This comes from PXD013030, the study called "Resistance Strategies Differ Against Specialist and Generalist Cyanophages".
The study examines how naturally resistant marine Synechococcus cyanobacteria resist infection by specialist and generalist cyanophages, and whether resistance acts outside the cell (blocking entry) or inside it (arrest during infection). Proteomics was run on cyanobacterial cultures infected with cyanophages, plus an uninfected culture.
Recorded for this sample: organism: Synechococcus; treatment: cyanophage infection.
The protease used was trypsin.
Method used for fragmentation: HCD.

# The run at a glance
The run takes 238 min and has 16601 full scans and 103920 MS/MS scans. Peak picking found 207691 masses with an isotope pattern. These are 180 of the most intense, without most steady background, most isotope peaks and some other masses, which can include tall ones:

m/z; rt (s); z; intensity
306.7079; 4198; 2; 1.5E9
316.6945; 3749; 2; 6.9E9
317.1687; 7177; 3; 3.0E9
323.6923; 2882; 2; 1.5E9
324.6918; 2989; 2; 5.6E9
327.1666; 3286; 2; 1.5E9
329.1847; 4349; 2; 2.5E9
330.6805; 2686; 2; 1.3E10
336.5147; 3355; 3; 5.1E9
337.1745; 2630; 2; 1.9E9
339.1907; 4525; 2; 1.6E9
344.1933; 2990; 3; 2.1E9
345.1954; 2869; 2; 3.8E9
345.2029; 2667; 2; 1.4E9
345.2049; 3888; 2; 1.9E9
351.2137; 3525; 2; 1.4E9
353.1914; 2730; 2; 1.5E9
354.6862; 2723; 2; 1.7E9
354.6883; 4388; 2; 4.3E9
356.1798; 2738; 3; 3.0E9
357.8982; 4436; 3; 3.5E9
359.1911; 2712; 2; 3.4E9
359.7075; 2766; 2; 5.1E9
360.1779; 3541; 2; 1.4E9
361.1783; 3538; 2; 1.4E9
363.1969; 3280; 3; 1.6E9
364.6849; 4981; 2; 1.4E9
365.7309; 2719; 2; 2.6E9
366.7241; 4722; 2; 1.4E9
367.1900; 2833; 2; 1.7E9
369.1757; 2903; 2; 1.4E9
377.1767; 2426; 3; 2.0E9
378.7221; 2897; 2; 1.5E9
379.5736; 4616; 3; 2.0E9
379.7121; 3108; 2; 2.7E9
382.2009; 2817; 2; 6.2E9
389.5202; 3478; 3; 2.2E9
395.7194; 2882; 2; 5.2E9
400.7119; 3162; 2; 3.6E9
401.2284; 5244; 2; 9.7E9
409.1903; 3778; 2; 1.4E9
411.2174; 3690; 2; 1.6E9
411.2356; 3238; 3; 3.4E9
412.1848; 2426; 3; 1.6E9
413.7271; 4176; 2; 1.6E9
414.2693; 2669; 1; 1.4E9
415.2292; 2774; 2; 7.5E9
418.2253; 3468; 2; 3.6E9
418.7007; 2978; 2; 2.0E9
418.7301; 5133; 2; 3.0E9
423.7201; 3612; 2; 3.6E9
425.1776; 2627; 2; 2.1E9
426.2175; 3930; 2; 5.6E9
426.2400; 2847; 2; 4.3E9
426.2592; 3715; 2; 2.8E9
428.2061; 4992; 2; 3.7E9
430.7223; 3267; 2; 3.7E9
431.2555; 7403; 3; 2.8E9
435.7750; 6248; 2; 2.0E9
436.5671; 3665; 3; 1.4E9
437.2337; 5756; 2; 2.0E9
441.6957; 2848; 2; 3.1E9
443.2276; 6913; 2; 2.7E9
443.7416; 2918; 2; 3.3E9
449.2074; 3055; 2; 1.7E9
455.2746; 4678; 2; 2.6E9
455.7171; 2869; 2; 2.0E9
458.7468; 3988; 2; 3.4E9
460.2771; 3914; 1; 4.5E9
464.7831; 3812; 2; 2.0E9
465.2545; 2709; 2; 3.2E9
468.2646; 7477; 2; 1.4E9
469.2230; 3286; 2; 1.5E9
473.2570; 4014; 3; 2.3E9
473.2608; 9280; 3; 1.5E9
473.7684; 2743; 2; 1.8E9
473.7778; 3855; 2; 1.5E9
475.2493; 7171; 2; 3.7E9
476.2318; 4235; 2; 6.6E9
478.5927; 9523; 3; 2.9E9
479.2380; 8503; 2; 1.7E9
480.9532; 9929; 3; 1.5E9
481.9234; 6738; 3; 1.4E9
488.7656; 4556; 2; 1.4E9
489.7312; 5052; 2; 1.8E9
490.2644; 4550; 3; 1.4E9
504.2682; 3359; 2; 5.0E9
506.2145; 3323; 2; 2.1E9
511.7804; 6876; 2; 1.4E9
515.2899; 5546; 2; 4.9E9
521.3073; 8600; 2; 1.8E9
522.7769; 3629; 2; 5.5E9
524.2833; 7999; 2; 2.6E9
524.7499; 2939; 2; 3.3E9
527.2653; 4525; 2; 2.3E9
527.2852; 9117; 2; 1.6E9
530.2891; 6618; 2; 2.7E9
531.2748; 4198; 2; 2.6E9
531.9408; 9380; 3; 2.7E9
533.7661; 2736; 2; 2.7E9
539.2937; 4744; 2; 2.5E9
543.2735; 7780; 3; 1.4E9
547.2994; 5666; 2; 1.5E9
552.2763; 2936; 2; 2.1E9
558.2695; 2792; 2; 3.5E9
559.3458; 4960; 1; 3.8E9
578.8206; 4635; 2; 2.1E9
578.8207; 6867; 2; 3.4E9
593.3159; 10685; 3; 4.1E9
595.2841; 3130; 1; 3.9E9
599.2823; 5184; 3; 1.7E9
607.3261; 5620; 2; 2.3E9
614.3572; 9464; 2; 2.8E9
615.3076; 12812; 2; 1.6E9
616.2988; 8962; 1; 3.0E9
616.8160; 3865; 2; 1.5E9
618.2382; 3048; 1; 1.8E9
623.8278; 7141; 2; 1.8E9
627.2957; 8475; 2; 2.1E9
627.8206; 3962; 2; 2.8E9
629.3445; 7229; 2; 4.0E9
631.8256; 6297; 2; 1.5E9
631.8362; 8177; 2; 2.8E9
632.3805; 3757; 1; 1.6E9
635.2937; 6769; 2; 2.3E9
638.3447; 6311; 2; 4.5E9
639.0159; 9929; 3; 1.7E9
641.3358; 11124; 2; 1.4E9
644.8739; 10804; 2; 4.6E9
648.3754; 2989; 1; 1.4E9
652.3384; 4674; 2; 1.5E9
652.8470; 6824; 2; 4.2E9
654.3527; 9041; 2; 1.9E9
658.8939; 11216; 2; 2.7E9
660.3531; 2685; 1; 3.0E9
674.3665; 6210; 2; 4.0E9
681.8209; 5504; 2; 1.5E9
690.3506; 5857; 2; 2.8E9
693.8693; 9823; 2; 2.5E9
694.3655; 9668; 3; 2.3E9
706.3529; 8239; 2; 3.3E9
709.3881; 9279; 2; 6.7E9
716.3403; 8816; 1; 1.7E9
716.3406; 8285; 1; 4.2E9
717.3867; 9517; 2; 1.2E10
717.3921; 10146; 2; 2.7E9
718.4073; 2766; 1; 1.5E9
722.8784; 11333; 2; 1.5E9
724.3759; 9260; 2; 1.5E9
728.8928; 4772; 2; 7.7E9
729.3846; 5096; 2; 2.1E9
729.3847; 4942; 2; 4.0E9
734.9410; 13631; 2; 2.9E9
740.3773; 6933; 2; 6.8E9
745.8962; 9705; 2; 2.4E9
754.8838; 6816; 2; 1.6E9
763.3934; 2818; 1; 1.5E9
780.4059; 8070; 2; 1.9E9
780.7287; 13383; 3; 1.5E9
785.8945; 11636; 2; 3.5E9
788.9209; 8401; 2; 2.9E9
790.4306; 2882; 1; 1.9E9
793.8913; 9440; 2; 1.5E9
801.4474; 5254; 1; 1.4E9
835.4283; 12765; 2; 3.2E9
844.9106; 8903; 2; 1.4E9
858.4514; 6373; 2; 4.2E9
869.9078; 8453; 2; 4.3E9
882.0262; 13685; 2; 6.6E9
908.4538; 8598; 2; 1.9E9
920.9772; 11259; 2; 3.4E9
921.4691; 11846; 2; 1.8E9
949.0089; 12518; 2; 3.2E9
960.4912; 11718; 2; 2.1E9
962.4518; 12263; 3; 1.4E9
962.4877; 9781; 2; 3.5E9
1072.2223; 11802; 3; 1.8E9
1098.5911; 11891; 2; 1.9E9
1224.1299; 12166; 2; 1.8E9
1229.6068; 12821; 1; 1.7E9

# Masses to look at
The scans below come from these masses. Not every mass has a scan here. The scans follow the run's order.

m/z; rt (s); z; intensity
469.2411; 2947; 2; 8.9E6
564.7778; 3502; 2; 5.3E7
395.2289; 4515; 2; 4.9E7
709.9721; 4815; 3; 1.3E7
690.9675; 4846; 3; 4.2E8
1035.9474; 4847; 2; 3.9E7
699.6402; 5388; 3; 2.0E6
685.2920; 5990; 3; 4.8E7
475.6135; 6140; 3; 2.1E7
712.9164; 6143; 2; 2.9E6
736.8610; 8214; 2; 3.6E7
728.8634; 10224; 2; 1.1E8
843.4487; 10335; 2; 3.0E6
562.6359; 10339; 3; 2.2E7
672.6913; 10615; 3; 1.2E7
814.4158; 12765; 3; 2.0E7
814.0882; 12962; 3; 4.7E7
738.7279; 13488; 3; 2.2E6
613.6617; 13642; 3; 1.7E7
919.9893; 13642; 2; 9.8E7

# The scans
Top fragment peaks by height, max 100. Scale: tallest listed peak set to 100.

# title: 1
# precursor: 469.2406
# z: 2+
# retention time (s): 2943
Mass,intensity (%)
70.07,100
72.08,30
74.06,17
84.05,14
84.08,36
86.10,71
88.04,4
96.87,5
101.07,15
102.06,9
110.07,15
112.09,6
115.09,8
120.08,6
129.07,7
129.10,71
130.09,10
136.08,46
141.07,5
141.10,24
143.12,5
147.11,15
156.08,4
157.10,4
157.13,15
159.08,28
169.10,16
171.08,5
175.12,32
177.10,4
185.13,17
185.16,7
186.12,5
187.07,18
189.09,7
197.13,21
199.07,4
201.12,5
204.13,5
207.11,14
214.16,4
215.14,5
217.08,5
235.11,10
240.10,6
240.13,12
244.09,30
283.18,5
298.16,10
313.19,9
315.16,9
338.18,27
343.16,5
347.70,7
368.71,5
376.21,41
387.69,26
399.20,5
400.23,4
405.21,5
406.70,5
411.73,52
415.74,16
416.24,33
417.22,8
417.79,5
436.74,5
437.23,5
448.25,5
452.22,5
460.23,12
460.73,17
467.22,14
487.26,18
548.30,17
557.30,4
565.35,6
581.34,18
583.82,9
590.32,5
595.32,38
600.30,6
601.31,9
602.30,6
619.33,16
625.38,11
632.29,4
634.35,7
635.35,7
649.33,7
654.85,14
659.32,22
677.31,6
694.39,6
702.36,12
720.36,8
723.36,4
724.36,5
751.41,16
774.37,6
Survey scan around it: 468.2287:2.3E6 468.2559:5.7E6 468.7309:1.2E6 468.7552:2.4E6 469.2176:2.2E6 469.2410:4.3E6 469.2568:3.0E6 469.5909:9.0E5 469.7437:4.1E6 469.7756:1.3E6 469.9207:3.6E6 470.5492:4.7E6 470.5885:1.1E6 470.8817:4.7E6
First choice: DAGVKEYR - firm, 99%
Peak identities:
* 72.08 = imm(V)
* 84.05 = imm(E-H2O)
* 84.08 = imm(K-NH3)
* 88.04 = a1+
* 102.06 = imm(E)
* 112.09 = imm(R-NH3)
* 136.08 = imm(Y)
* 159.08 = a2+
* 175.12 = y1+
* 187.07 = b2+
* 244.09 = b3+
* 298.16 = y4++
* 315.16 = a4+
* 338.18 = y2+
* 343.16 = b4+
* 347.70 = y5++
* 376.21 = y6++
* 411.73 = y7++
* 460.23 = precursor-H2O++
* 460.73 = precursor-NH3++
* 467.22 = y3+
* 595.32 = y4+
* 600.30 = b6+
* 694.39 = y5+
* 751.41 = y6+

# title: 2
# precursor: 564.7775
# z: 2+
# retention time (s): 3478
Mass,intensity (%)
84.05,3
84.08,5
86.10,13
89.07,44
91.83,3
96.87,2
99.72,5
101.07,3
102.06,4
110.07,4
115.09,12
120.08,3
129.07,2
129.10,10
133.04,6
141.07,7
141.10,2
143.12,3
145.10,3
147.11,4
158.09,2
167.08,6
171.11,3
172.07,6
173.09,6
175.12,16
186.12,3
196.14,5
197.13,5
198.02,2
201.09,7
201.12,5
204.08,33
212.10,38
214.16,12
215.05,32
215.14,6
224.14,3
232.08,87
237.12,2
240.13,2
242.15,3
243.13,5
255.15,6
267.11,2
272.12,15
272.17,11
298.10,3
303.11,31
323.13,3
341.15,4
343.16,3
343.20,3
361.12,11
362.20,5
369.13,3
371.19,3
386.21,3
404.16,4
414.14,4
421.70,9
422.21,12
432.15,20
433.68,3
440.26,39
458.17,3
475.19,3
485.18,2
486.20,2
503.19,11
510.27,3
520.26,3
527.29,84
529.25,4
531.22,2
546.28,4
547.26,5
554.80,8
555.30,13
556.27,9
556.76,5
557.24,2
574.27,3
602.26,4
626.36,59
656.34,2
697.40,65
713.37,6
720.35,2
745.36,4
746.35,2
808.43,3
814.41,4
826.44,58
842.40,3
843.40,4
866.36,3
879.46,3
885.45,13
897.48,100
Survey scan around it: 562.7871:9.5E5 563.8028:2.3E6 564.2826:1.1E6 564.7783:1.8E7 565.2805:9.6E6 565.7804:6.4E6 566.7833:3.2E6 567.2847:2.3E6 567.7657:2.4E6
First choice: AC[Carbamidomethyl]AEAVSPAPR - firm, 99%
Peak identities:
* 84.05 = imm(E-H2O)
* 102.06 = imm(E)
* 133.04 = imm(C(cam))
* 143.12 = int AV-CO
* 158.09 = y1-NH3+
* 171.11 = int AV
* 173.09 = int AE-CO
* 175.12 = y1+
* 201.09 = int AE
* 204.08 = a2+
* 232.08 = b2+
* 255.15 = y2-NH3+
* 272.12 = int AEA
* 272.17 = y2+
* 303.11 = b3+
* 361.12 = int C[Carbamidomethyl]AE
* 371.19 = int AEAV
* 404.16 = a4+
* 414.14 = b4-H2O+
* 432.15 = b4+
* 440.26 = y4+
* 475.19 = a5+
* 485.18 = b5-H2O+
* 503.19 = b5+
* 510.27 = y5-NH3+
* 520.26 = y10-H2O++
* 527.29 = y5+
* 556.27 = precursor-NH3++
* 574.27 = a6+
* 602.26 = b6+
* 626.36 = y6+
* 697.40 = y7+
* 808.43 = y8-H2O+
* 826.44 = y8+
* 879.46 = y9-H2O+
* 897.48 = y9+

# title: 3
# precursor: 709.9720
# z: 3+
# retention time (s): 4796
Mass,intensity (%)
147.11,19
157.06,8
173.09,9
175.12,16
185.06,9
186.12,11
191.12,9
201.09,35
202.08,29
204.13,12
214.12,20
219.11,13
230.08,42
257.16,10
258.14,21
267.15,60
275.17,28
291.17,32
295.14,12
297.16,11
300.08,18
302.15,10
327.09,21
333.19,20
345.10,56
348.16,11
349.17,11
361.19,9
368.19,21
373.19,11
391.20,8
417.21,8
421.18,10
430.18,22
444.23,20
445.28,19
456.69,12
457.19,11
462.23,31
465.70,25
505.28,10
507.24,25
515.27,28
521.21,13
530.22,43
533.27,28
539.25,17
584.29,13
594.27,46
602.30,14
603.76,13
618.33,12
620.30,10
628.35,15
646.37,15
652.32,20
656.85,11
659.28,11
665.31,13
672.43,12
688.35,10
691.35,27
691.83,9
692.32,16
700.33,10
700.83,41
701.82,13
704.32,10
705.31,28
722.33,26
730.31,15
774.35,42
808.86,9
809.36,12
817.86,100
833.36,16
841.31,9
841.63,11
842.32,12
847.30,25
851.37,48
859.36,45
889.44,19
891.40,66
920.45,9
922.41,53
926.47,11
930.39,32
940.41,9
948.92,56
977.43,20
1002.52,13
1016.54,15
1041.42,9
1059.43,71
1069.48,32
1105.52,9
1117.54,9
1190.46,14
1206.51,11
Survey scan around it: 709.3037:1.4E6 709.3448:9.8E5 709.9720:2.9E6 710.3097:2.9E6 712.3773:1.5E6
First choice: QDRDSGAEAEFAEQSSESK[Carbamidomethyl] - fair, 70%
Peak identities:
* 186.12 = y1-H2O+
* 204.13 = y1+
* 291.17 = y2+
* 348.16 = int AEF
* 421.18 = b8-H2O++
* 430.18 = b8++
* 456.69 = b9-H2O++
* 457.19 = b9-NH3++
* 465.70 = b9++
* 507.24 = y4+
* 521.21 = b10-H2O++
* 530.22 = b10++
* 594.27 = y5+
* 603.76 = b11++
* 659.28 = b6+
* 704.32 = y6-H2O+
* 705.31 = y6-NH3+
* 722.33 = y6+
* 730.31 = b7+
* 833.36 = y7-H2O+
* 842.32 = b8-NH3+
* 851.37 = y7+
* 859.36 = b8+
* 922.41 = y8+
* 930.39 = b9+
* 1041.42 = b10-H2O+
* 1059.43 = b10+
* 1069.48 = y9+
* 1206.51 = b11+

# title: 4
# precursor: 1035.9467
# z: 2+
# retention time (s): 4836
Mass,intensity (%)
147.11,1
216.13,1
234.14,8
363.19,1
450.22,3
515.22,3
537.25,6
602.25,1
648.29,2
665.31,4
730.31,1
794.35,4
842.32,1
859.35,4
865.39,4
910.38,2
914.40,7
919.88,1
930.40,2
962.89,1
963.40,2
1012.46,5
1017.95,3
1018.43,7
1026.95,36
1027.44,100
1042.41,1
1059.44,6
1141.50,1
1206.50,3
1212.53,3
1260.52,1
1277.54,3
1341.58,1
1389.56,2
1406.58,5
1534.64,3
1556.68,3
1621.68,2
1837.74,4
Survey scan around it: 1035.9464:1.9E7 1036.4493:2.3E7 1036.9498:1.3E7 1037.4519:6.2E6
First choice: QDRDSGAEAEFAEQSSESK - firm, 99%
Peak identities:
* 147.11 = y1+
* 216.13 = y2-H2O+
* 234.14 = y2+
* 363.19 = y3+
* 450.22 = y4+
* 515.22 = b4+
* 537.25 = y5+
* 602.25 = b5+
* 648.29 = y6-NH3+
* 665.31 = y6+
* 730.31 = b7+
* 794.35 = y7+
* 842.32 = b8-NH3+
* 859.35 = b8+
* 865.39 = y8+
* 910.38 = b17-H2O++
* 914.40 = y17++
* 930.40 = b9+
* 962.89 = b18++
* 963.40 = y18-NH3++
* 1012.46 = y9+
* 1026.95 = precursor-H2O++
* 1027.44 = precursor-NH3++
* 1042.41 = b10-NH3+
* 1059.44 = b10+
* 1141.50 = y10+
* 1206.50 = b11+
* 1212.53 = y11+
* 1260.52 = b12-NH3+
* 1277.54 = b12+
* 1341.58 = y12+
* 1389.56 = b13-NH3+
* 1406.58 = b13+
* 1534.64 = b14+
* 1556.68 = y15+
* 1621.68 = b15+
* 1837.74 = b17+

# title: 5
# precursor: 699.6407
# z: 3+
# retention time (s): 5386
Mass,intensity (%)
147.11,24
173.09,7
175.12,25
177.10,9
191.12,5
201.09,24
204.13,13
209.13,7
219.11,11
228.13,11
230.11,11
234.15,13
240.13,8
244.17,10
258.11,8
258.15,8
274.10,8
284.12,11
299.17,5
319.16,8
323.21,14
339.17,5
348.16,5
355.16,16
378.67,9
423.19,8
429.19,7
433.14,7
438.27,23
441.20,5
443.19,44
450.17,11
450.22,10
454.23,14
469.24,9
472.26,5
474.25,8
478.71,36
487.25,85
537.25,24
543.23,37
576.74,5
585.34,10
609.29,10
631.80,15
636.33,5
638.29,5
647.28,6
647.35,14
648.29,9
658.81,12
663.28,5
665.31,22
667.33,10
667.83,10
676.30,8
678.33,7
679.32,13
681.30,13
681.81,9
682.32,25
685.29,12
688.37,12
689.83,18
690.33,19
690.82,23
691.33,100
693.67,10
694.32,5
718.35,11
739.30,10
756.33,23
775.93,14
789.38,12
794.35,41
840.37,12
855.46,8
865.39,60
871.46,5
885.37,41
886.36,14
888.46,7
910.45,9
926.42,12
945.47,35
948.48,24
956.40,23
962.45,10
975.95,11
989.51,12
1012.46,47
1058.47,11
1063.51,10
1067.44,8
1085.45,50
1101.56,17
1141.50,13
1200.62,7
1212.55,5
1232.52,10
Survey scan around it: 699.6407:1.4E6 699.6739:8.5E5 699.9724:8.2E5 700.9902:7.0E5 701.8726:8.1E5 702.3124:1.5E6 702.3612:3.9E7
Compared with scan 4, the neutral mass is about 26.02 Da heavier. Shared peaks include that scan's y4+, y5+, y6+, y7+, y8+, y9+, y10+ and y11+. Moved by the same mass: scan 4's b7+ to 756.33, b8+ to 885.37, b9+ to 956.40, b10+ to 1085.45, b11+ to 1232.52.
First choice: [Delta:H(2)C(2)]-QDRDSGAEAEFAEQSSESK - fair, 65%
Peak identities:
* 147.11 = y1+
* 173.09 = y3-H2O++
* 234.15 = y2+
* 258.11 = int GAE
* 348.16 = int AEF
* 378.67 = b7++
* 443.19 = b8++
* 450.22 = y4+
* 478.71 = b9++
* 537.25 = y5+
* 543.23 = b10++
* 648.29 = y6-NH3+
* 665.31 = y6+
* 685.29 = b6+
* 739.30 = b7-NH3+
* 756.33 = b7+
* 794.35 = y7+
* 865.39 = y8+
* 885.37 = b8+
* 956.40 = b9+
* 1012.46 = y9+
* 1067.44 = b10-H2O+
* 1085.45 = b10+
* 1141.50 = y10+
* 1212.55 = y11+
* 1232.52 = b11+

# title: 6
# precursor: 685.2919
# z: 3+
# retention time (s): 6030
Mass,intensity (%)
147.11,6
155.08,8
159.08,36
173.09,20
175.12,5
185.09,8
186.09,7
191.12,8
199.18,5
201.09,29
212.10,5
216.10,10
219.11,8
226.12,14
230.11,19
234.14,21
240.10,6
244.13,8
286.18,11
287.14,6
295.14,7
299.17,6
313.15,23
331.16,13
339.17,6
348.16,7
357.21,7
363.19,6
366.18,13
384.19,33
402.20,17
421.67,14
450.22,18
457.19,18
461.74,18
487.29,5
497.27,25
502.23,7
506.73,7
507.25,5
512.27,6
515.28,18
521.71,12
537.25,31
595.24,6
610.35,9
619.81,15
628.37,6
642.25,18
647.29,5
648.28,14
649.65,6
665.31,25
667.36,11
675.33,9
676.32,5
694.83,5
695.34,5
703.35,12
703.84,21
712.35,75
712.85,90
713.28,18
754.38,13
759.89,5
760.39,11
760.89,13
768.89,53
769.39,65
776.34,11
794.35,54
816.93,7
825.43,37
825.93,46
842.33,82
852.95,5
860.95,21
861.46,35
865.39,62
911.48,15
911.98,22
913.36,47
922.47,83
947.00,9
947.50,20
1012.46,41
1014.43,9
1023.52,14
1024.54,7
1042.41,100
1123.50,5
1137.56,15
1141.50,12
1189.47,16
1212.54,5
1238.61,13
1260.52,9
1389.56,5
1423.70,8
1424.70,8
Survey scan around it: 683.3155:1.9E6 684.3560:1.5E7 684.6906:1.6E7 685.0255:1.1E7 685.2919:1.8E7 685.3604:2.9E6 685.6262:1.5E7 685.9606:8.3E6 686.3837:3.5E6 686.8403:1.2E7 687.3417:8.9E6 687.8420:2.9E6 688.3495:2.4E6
Against scan 4, this peptide measures about 17.02 Da lighter. Shared peaks include scan 4's y4+, y5+, y6+, y7+, y8+, y9+, y10+ and y11+. Moved by the same mass: scan 4's b8+ to 842.33, b9+ to 913.36, b10+ to 1042.41, b11+ to 1189.47, b12+ to 1260.52.
First choice: [Gln->pyro-Glu]-QDRDSGAEAEFAEQSSESK - firm, 99%
Peak identities:
* 147.11 = y1+
* 173.09 = y3-H2O++
* 216.10 = int SGA
* 234.14 = y2+
* 348.16 = int AEF
* 363.19 = y3+
* 421.67 = b8++
* 450.22 = y4+
* 457.19 = b9++
* 506.73 = y9++
* 521.71 = b10++
* 537.25 = y5+
* 595.24 = b11++
* 642.25 = b6+
* 647.29 = y6-H2O+
* 648.28 = y6-NH3+
* 665.31 = y6+
* 776.34 = y7-H2O+
* 794.35 = y7+
* 842.33 = b8+
* 865.39 = y8+
* 913.36 = b9+
* 1012.46 = y9+
* 1042.41 = b10+
* 1123.50 = y10-H2O+
* 1141.50 = y10+
* 1189.47 = b11+
* 1212.54 = y11+
* 1260.52 = b12+
* 1389.56 = b13+

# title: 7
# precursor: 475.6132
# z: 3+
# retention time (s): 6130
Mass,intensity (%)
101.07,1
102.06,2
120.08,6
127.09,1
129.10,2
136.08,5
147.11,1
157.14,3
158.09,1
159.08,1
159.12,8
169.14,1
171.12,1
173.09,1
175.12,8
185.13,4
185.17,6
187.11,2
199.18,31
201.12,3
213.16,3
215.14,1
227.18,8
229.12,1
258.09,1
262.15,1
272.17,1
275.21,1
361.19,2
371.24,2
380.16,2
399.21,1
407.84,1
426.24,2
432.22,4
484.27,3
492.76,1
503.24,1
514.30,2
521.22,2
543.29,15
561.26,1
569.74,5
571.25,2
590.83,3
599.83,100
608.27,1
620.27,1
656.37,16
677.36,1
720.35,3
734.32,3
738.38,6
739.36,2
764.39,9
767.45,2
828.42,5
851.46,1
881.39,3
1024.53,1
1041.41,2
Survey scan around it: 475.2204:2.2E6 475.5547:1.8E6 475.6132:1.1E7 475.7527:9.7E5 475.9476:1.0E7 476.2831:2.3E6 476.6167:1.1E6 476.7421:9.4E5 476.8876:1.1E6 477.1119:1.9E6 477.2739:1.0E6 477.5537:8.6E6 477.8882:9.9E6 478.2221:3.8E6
First choice: LILTRPAVEAGER - firm, 99%
Peak identities:
* 158.09 = y1-NH3+
* 175.12 = y1+
* 199.18 = a2+
* 201.12 = int VE-CO
* 227.18 = b2+
* 229.12 = int VE
* 361.19 = y3+
* 371.24 = int LTR
* 432.22 = y4+
* 492.76 = y9++
* 543.29 = y10++
* 561.26 = y5+
* 590.83 = y11-H2O++
* 599.83 = y11++
* 656.37 = y12++
* 828.42 = y8+

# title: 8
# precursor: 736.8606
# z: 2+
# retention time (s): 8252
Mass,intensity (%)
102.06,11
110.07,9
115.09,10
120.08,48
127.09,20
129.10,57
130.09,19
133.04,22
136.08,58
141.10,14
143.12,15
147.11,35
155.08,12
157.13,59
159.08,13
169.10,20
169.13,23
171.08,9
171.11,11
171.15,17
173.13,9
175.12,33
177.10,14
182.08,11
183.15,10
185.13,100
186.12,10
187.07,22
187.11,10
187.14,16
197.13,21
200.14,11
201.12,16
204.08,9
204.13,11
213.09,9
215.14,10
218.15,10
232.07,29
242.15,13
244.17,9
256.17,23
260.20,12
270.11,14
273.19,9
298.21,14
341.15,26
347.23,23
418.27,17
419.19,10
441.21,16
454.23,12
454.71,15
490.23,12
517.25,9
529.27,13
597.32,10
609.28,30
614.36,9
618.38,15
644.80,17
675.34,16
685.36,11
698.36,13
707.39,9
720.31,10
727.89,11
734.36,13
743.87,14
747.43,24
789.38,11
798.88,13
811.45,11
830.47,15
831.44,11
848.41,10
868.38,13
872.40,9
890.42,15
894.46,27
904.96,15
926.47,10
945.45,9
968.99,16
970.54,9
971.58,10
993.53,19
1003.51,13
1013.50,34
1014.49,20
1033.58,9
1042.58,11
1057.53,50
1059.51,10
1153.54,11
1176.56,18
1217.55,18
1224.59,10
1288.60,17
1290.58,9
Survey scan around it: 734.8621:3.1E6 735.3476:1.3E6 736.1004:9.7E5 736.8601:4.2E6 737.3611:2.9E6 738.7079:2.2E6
First choice: LAAC[Carbamidomethyl]YM[Oxidation]ESLASLK - firm, 99%
Peak identities:
* 102.06 = imm(E)
* 129.10 = y1-H2O+
* 130.09 = y1-NH3+
* 133.04 = imm(C(cam))
* 136.08 = imm(Y)
* 147.11 = y1+
* 157.13 = a2+
* 185.13 = b2+
* 256.17 = b3+
* 260.20 = y2+
* 347.23 = y3+
* 418.27 = y4+
* 529.27 = y9++
* 609.28 = y10++
* 618.38 = y6+
* 644.80 = y11++
* 747.43 = y7+
* 830.47 = y8-CH4SO+
* 894.46 = y8+
* 993.53 = y9-CH4SO+
* 1057.53 = y9+
* 1217.55 = y10+
* 1224.59 = y11-CH4SO+
* 1288.60 = y11+

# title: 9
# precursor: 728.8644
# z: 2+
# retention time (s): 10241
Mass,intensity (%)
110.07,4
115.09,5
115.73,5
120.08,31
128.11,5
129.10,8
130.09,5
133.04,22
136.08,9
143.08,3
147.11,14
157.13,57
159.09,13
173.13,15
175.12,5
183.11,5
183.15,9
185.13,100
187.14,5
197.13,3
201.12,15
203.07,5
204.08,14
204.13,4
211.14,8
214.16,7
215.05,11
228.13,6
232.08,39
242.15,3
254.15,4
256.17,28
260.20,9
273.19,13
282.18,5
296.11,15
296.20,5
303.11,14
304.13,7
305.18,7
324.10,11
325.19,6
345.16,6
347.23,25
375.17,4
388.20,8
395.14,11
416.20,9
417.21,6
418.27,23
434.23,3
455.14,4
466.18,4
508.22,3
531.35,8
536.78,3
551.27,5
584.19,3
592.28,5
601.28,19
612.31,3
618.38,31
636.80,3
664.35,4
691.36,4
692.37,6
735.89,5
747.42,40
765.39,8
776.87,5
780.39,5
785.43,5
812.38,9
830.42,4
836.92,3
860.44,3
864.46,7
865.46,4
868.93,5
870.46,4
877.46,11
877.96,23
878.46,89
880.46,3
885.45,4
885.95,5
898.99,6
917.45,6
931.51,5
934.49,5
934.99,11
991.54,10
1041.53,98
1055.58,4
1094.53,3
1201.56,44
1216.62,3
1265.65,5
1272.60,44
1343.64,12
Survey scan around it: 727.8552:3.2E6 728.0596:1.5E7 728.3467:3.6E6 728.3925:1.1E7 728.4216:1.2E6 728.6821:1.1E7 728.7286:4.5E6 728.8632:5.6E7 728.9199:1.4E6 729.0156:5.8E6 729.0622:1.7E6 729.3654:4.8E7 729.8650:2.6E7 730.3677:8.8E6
Against scan 8, the neutral mass is about 15.99 Da lighter. The peaks in common include scan 8's b2+, b3+, y1+, y2+, y3+, y4+, y6+ and y7+. Moved by the same mass, divided by the ion's charge: that scan's y8+ to 878.46, y9+ to 1041.53, y10+ to 1201.56, y10++ to 601.28, y11+ to 1272.60.
First choice: LAAC[Carbamidomethyl]YMESLASLK - firm, 99%
Peak identities:
* 115.09 = int AA-CO
* 129.10 = y1-H2O+
* 130.09 = y1-NH3+
* 133.04 = imm(C(cam))
* 136.08 = imm(Y)
* 143.08 = int AA
* 147.11 = y1+
* 157.13 = a2+
* 173.13 = int SL-CO
* 183.11 = int SL-H2O
* 185.13 = b2+
* 201.12 = int SL
* 204.08 = int AC[Carbamidomethyl]-CO
* 232.08 = int AC[Carbamidomethyl]
* 256.17 = b3+
* 260.20 = y2+
* 296.11 = int C[Carbamidomethyl]Y-CO
* 303.11 = int AAC[Carbamidomethyl]
* 324.10 = int C[Carbamidomethyl]Y
* 347.23 = y3+
* 388.20 = a4+
* 395.14 = int AC[Carbamidomethyl]Y
* 416.20 = b4+
* 418.27 = y4+
* 455.14 = int C[Carbamidomethyl]YM
* 466.18 = int AAC[Carbamidomethyl]Y
* 531.35 = y5+
* 584.19 = int C[Carbamidomethyl]YME
* 592.28 = y10-H2O++
* 601.28 = y10++
* 618.38 = y6+
* 636.80 = y11++
* 747.42 = y7+
* 878.46 = y8+
* 1041.53 = y9+
* 1201.56 = y10+
* 1272.60 = y11+
* 1343.64 = y12+

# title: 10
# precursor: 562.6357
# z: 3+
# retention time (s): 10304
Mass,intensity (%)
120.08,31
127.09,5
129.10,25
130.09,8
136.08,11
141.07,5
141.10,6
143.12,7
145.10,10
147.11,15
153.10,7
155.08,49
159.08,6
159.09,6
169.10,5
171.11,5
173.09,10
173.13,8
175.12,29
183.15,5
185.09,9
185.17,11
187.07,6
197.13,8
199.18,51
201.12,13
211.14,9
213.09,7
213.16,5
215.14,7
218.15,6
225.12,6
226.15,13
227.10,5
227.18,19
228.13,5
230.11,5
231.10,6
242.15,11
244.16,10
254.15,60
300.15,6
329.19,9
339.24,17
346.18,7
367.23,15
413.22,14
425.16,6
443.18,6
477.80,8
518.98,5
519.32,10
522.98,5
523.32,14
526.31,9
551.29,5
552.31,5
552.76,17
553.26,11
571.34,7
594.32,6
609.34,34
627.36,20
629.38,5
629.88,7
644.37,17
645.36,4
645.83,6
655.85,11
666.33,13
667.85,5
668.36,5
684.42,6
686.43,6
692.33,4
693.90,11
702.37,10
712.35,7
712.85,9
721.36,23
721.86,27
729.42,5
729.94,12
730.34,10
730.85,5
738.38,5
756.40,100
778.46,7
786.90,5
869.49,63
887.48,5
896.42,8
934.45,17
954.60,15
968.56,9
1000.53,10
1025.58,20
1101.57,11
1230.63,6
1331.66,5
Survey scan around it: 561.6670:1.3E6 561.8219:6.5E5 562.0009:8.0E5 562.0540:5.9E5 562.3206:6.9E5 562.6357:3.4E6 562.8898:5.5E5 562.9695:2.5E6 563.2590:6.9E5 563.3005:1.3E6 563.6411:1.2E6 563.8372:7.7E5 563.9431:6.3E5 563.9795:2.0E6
First choice: ILQTETMIETLTHR - firm, 99%
Peak identities:
* 175.12 = y1+
* 199.18 = a2+
* 227.18 = b2+
* 413.22 = y3+
* 526.31 = y4+
* 551.29 = y9++
* 627.36 = y5+
* 666.33 = y11++
* 668.36 = b6-H2O+
* 721.36 = y12-H2O++
* 721.86 = y12-NH3++
* 756.40 = y6+
* 786.90 = y13++
* 869.49 = y7+
* 1000.53 = y8+
* 1101.57 = y9+
* 1230.63 = y10+
* 1331.66 = y11+

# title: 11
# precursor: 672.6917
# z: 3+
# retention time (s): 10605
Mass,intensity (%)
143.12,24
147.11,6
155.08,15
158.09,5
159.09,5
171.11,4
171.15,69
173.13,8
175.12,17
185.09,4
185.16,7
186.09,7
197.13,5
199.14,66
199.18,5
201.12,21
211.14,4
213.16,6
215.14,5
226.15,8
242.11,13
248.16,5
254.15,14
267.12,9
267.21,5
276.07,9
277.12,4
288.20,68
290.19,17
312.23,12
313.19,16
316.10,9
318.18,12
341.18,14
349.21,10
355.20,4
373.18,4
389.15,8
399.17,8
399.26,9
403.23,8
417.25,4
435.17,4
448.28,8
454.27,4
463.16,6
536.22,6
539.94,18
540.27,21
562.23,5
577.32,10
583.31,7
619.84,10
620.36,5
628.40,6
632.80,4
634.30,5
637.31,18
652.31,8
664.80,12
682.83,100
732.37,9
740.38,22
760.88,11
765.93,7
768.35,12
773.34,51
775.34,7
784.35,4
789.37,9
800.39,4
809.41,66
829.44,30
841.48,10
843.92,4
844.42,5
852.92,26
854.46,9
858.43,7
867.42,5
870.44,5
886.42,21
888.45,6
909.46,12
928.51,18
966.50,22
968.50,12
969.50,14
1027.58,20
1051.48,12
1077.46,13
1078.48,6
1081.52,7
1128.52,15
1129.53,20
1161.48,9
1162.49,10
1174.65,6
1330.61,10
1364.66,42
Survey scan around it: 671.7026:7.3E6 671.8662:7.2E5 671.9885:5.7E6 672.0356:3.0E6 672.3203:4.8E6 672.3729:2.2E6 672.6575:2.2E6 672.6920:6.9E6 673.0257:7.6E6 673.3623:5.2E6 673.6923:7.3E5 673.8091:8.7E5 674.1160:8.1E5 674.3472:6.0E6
First choice: VVISPGVPWDHPTLDDLR - firm, 99%
Peak identities:
* 155.08 = int PG
* 158.09 = y1-NH3+
* 159.09 = imm(W)
* 171.15 = a2+
* 173.13 = int IS-CO
* 175.12 = y1+
* 185.09 = int SP
* 185.16 = int VI-CO
* 197.13 = int VP
* 199.14 = b2+
* 201.12 = int IS
* 213.16 = int VI
* 215.14 = int TL
* 242.11 = int SPG
* 254.15 = int PGV
* 288.20 = y2+
* 312.23 = b3+
* 341.18 = int SPGV
* 355.20 = int ISPG
* 399.17 = int PWD
* 399.26 = b4+
* 403.23 = y3+
* 536.22 = int PWDH
* 634.30 = y10++
* 652.31 = int PGVPWD
* 682.83 = y11++
* 732.37 = y12++
* 760.88 = y13++
* 800.39 = y14-H2O++
* 809.41 = y14++
* 829.44 = y7+
* 843.92 = y15-H2O++
* 844.42 = y15-H2O++ isotope
* 852.92 = y15++
* 909.46 = y16++
* 966.50 = y8+
* 1081.52 = y9+
* 1364.66 = y11+

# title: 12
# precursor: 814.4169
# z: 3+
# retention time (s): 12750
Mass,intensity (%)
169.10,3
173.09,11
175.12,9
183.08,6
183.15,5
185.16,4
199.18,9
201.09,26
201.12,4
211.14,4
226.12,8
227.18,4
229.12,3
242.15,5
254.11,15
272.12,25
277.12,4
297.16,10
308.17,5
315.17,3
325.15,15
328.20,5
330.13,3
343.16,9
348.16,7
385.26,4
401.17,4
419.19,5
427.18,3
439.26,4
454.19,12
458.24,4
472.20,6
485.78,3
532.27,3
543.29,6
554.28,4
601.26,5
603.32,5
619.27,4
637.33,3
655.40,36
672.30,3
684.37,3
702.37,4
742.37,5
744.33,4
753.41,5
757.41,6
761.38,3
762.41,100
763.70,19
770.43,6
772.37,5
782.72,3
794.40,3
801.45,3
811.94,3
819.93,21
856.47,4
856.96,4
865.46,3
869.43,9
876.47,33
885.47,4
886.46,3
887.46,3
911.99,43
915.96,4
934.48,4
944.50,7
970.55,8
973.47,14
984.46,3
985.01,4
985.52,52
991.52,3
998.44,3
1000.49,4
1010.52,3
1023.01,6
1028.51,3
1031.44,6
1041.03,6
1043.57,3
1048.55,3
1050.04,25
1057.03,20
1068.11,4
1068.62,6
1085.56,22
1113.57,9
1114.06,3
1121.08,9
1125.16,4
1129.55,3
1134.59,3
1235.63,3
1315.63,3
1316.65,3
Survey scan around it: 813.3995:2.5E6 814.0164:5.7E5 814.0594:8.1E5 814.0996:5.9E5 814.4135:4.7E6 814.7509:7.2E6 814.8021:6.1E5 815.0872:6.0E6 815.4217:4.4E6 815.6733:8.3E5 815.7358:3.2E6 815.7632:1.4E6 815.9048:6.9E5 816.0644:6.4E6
First choice: EAAAEFALDPLLDDLSN[Deamidated]NRPLR - firm, 98%
Peak identities:
* 173.09 = a2+
* 175.12 = y1+
* 183.08 = b2-H2O+
* 183.15 = int PL-CO
* 199.18 = int LL-CO
* 201.09 = b2+
* 201.12 = int LS
* 211.14 = int PL
* 227.18 = int LL
* 229.12 = int LD
* 254.11 = b3-H2O+
* 272.12 = b3+
* 277.12 = int EF
* 315.17 = a4+
* 325.15 = b4-H2O+
* 328.20 = y5++
* 343.16 = b4+
* 348.16 = int AEF
* 385.26 = y3+
* 419.19 = int AAEF
* 439.26 = int LDPL
* 454.19 = b5-H2O+
* 472.20 = b5+
* 485.78 = y8++
* 543.29 = y9++
* 554.28 = int PLLDD
* 601.26 = b6-H2O+
* 619.27 = b6+
* 655.40 = y5+
* 672.30 = b7-H2O+
* 762.41 = y13++
* 770.43 = y6+
* 819.93 = y14++
* 876.47 = y15++
* 911.99 = y16++
* 970.55 = y8+
* 985.52 = y17++
* 1041.03 = y18-H2O++
* 1050.04 = y18++
* 1085.56 = y9+
* 1121.08 = y20++

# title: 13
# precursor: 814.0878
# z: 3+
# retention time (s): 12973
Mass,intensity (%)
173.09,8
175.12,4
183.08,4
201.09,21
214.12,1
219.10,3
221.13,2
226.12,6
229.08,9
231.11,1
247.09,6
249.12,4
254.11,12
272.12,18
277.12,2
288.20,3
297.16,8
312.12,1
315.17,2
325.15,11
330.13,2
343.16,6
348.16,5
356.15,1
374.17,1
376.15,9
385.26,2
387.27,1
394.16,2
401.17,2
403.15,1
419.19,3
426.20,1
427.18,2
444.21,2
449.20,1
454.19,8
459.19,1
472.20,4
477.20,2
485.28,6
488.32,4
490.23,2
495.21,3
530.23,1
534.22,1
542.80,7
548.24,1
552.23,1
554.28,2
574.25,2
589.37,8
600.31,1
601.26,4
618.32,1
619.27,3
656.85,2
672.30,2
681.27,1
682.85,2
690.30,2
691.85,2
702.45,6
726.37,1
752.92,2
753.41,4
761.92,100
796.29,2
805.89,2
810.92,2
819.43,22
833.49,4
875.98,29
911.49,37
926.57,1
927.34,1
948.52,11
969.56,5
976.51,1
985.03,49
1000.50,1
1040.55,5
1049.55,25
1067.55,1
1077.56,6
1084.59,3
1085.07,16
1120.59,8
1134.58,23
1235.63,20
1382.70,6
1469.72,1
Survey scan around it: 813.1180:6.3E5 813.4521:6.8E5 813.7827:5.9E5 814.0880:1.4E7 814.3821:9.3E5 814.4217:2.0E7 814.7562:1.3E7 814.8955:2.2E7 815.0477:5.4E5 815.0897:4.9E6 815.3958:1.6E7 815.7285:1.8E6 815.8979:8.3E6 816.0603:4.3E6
Relative to scan 12, the neutral mass is about 0.99 Da lighter. Recurring here: scan 12's b2+, b3+, b4+, b5+, b6+, y1+ and y3+. Shifted by that mass, divided by the ion's charge: that scan's y8+ to 969.56, y8++ to 485.28, y9+ to 1084.59, y9++ to 542.80, y13++ to 761.92.
First choice: EAAAEFALDPLLDDLSNNRPLR - firm, 99%
Peak identities:
* 173.09 = a2+
* 175.12 = y1+
* 183.08 = b2-H2O+
* 201.09 = b2+
* 214.12 = int AAA
* 249.12 = int EF-CO
* 254.11 = b3-H2O+
* 272.12 = b3+
* 277.12 = int EF
* 288.20 = y2+
* 315.17 = a4+
* 325.15 = b4-H2O+
* 343.16 = b4+
* 348.16 = int AEF
* 385.26 = y3+
* 419.19 = int AAEF
* 444.21 = a5+
* 454.19 = b5-H2O+
* 472.20 = b5+
* 485.28 = y8++
* 542.80 = y9++
* 554.28 = int PLLDD
* 600.31 = y10++
* 601.26 = b6-H2O+
* 619.27 = b6+
* 656.85 = y11++
* 672.30 = b7-H2O+
* 690.30 = b7+
* 752.92 = y13-H2O++
* 753.41 = y13-NH3++
* 761.92 = y13++
* 810.92 = y14-NH3++
* 819.43 = y14++
* 875.98 = y15++
* 911.49 = y16++
* 969.56 = y8+
* 976.51 = y17-NH3++
* 985.03 = y17++
* 1040.55 = y18-H2O++
* 1049.55 = y18++
* 1067.55 = y9-NH3+
* 1084.59 = y9+
* 1085.07 = y19++
* 1120.59 = y20++

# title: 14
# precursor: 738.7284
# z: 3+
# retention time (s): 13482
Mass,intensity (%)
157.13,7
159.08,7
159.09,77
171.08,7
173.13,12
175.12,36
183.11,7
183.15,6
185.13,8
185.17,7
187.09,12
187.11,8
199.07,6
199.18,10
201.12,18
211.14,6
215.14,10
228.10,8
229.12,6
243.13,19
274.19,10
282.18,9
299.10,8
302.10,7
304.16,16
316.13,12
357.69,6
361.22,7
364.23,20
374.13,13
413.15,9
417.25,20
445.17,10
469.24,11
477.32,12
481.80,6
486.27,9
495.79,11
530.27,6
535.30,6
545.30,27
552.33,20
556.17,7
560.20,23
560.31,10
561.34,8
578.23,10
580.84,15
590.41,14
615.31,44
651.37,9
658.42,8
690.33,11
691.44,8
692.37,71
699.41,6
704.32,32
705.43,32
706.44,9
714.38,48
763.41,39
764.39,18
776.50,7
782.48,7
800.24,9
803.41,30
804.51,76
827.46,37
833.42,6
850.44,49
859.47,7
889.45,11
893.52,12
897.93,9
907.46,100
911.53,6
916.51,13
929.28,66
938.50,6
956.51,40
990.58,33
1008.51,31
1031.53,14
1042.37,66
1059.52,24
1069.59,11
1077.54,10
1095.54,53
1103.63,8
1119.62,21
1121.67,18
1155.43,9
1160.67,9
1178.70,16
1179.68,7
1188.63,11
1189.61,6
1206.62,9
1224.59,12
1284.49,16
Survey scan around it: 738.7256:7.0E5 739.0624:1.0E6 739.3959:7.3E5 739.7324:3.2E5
First choice: LLHLLDVWESTGSAFQLER - good, 90%
Peak identities:
* 159.08 = int TG
* 159.09 = imm(W)
* 175.12 = y1+
* 199.18 = a2+
* 201.12 = int LD-CO
* 215.14 = int LE-CO
* 229.12 = int LD
* 243.13 = int LE
* 304.16 = y2+
* 316.13 = int WE
* 364.23 = b3+
* 417.25 = y3+
* 477.32 = b4+
* 495.79 = b8++
* 545.30 = y4+
* 560.31 = b9++
* 590.41 = b5+
* 692.37 = y5+
* 705.43 = b6+
* 763.41 = y6+
* 776.50 = a7+
* 804.51 = b7+
* 833.42 = y7-NH3+
* 850.44 = y7+
* 889.45 = y8-H2O+
* 907.46 = y8+
* 990.58 = b8+
* 1008.51 = y9+
* 1077.54 = y10-H2O+
* 1095.54 = y10+
* 1119.62 = b9+
* 1224.59 = y11+

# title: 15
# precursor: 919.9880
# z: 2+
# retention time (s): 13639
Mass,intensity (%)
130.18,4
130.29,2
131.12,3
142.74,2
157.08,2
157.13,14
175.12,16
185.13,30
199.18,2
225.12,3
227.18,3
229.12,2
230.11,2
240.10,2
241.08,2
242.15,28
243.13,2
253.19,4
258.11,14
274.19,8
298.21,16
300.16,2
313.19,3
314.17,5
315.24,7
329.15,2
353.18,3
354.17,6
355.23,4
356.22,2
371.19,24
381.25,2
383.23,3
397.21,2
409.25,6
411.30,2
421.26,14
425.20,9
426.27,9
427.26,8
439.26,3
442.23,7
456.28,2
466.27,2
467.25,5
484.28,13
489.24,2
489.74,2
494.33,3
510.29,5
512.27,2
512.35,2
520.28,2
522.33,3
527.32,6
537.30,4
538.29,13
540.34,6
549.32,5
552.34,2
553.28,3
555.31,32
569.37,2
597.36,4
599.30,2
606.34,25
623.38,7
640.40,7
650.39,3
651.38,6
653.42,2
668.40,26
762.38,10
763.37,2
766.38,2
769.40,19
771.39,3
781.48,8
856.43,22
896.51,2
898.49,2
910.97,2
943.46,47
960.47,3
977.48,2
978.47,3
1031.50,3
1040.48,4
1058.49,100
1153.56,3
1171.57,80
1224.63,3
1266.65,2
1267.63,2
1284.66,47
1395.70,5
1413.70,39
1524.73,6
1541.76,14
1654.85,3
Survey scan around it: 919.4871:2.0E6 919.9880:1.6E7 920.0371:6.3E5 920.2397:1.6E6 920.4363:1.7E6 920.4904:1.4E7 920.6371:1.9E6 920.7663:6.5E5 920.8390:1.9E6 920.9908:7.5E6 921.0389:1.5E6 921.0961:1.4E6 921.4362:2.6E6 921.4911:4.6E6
First choice: ALLQELIDSSYGQFVR - firm, 99%
Peak identities:
* 157.13 = a2+
* 175.12 = y1+
* 185.13 = b2+
* 199.18 = int LL-CO
* 225.12 = int EL-H2O
* 227.18 = int LL
* 229.12 = int ID
* 230.11 = int QE-CO
* 240.10 = int QE-H2O
* 242.15 = int LQ
* 243.13 = int EL
* 258.11 = int QE
* 274.19 = y2+
* 298.21 = b3+
* 353.18 = int LQE-H2O
* 355.23 = int LLQ
* 356.22 = int ELI
* 371.19 = int LQE
* 409.25 = b4-NH3+
* 421.26 = y3+
* 426.27 = b4+
* 484.28 = int LLQE
* 527.32 = a5+
* 537.30 = b5-H2O+
* 538.29 = b5-NH3+
* 549.32 = y4+
* 555.31 = b5+
* 606.34 = y5+
* 640.40 = a6+
* 650.39 = b6-H2O+
* 651.38 = b6-NH3+
* 668.40 = b6+
* 762.38 = y13-H2O++
* 769.40 = y6+
* 781.48 = b7+
* 856.43 = y7+
* 896.51 = b8+
* 910.97 = precursor-H2O++
* 943.46 = y8+
* 1040.48 = y9-H2O+
* 1058.49 = y9+
* 1153.56 = y10-H2O+
* 1171.57 = y10+
* 1266.65 = y11-H2O+
* 1267.63 = y11-NH3+
* 1284.66 = y11+
* 1395.70 = y12-H2O+
* 1413.70 = y12+
* 1524.73 = y13-NH3+
* 1541.76 = y13+
* 1654.85 = y14+

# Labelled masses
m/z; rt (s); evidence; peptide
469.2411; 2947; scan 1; DAGVKEYR
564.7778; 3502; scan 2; AC[Carbamidomethyl]AEAVSPAPR
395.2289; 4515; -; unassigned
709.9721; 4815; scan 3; QDRDSGAEAEFAEQSSESK[Carbamidomethyl] (uncertain)
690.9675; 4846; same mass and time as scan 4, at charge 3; QDRDSGAEAEFAEQSSESK
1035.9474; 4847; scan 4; QDRDSGAEAEFAEQSSESK
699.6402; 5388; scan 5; [Delta:H(2)C(2)]-QDRDSGAEAEFAEQSSESK (uncertain)
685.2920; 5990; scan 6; [Gln->pyro-Glu]-QDRDSGAEAEFAEQSSESK
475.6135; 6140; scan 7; LILTRPAVEAGER
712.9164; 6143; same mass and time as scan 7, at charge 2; LILTRPAVEAGER
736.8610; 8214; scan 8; LAAC[Carbamidomethyl]YM[Oxidation]ESLASLK
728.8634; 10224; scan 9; LAAC[Carbamidomethyl]YMESLASLK
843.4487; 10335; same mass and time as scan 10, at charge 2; ILQTETMIETLTHR
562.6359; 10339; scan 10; ILQTETMIETLTHR
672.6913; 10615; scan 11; VVISPGVPWDHPTLDDLR
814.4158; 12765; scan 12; EAAAEFALDPLLDDLSN[Deamidated]NRPLR
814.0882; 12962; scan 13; EAAAEFALDPLLDDLSNNRPLR
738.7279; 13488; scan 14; LLHLLDVWESTGSAFQLER
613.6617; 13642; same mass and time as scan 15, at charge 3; ALLQELIDSSYGQFVR
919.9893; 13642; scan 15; ALLQELIDSSYGQFVR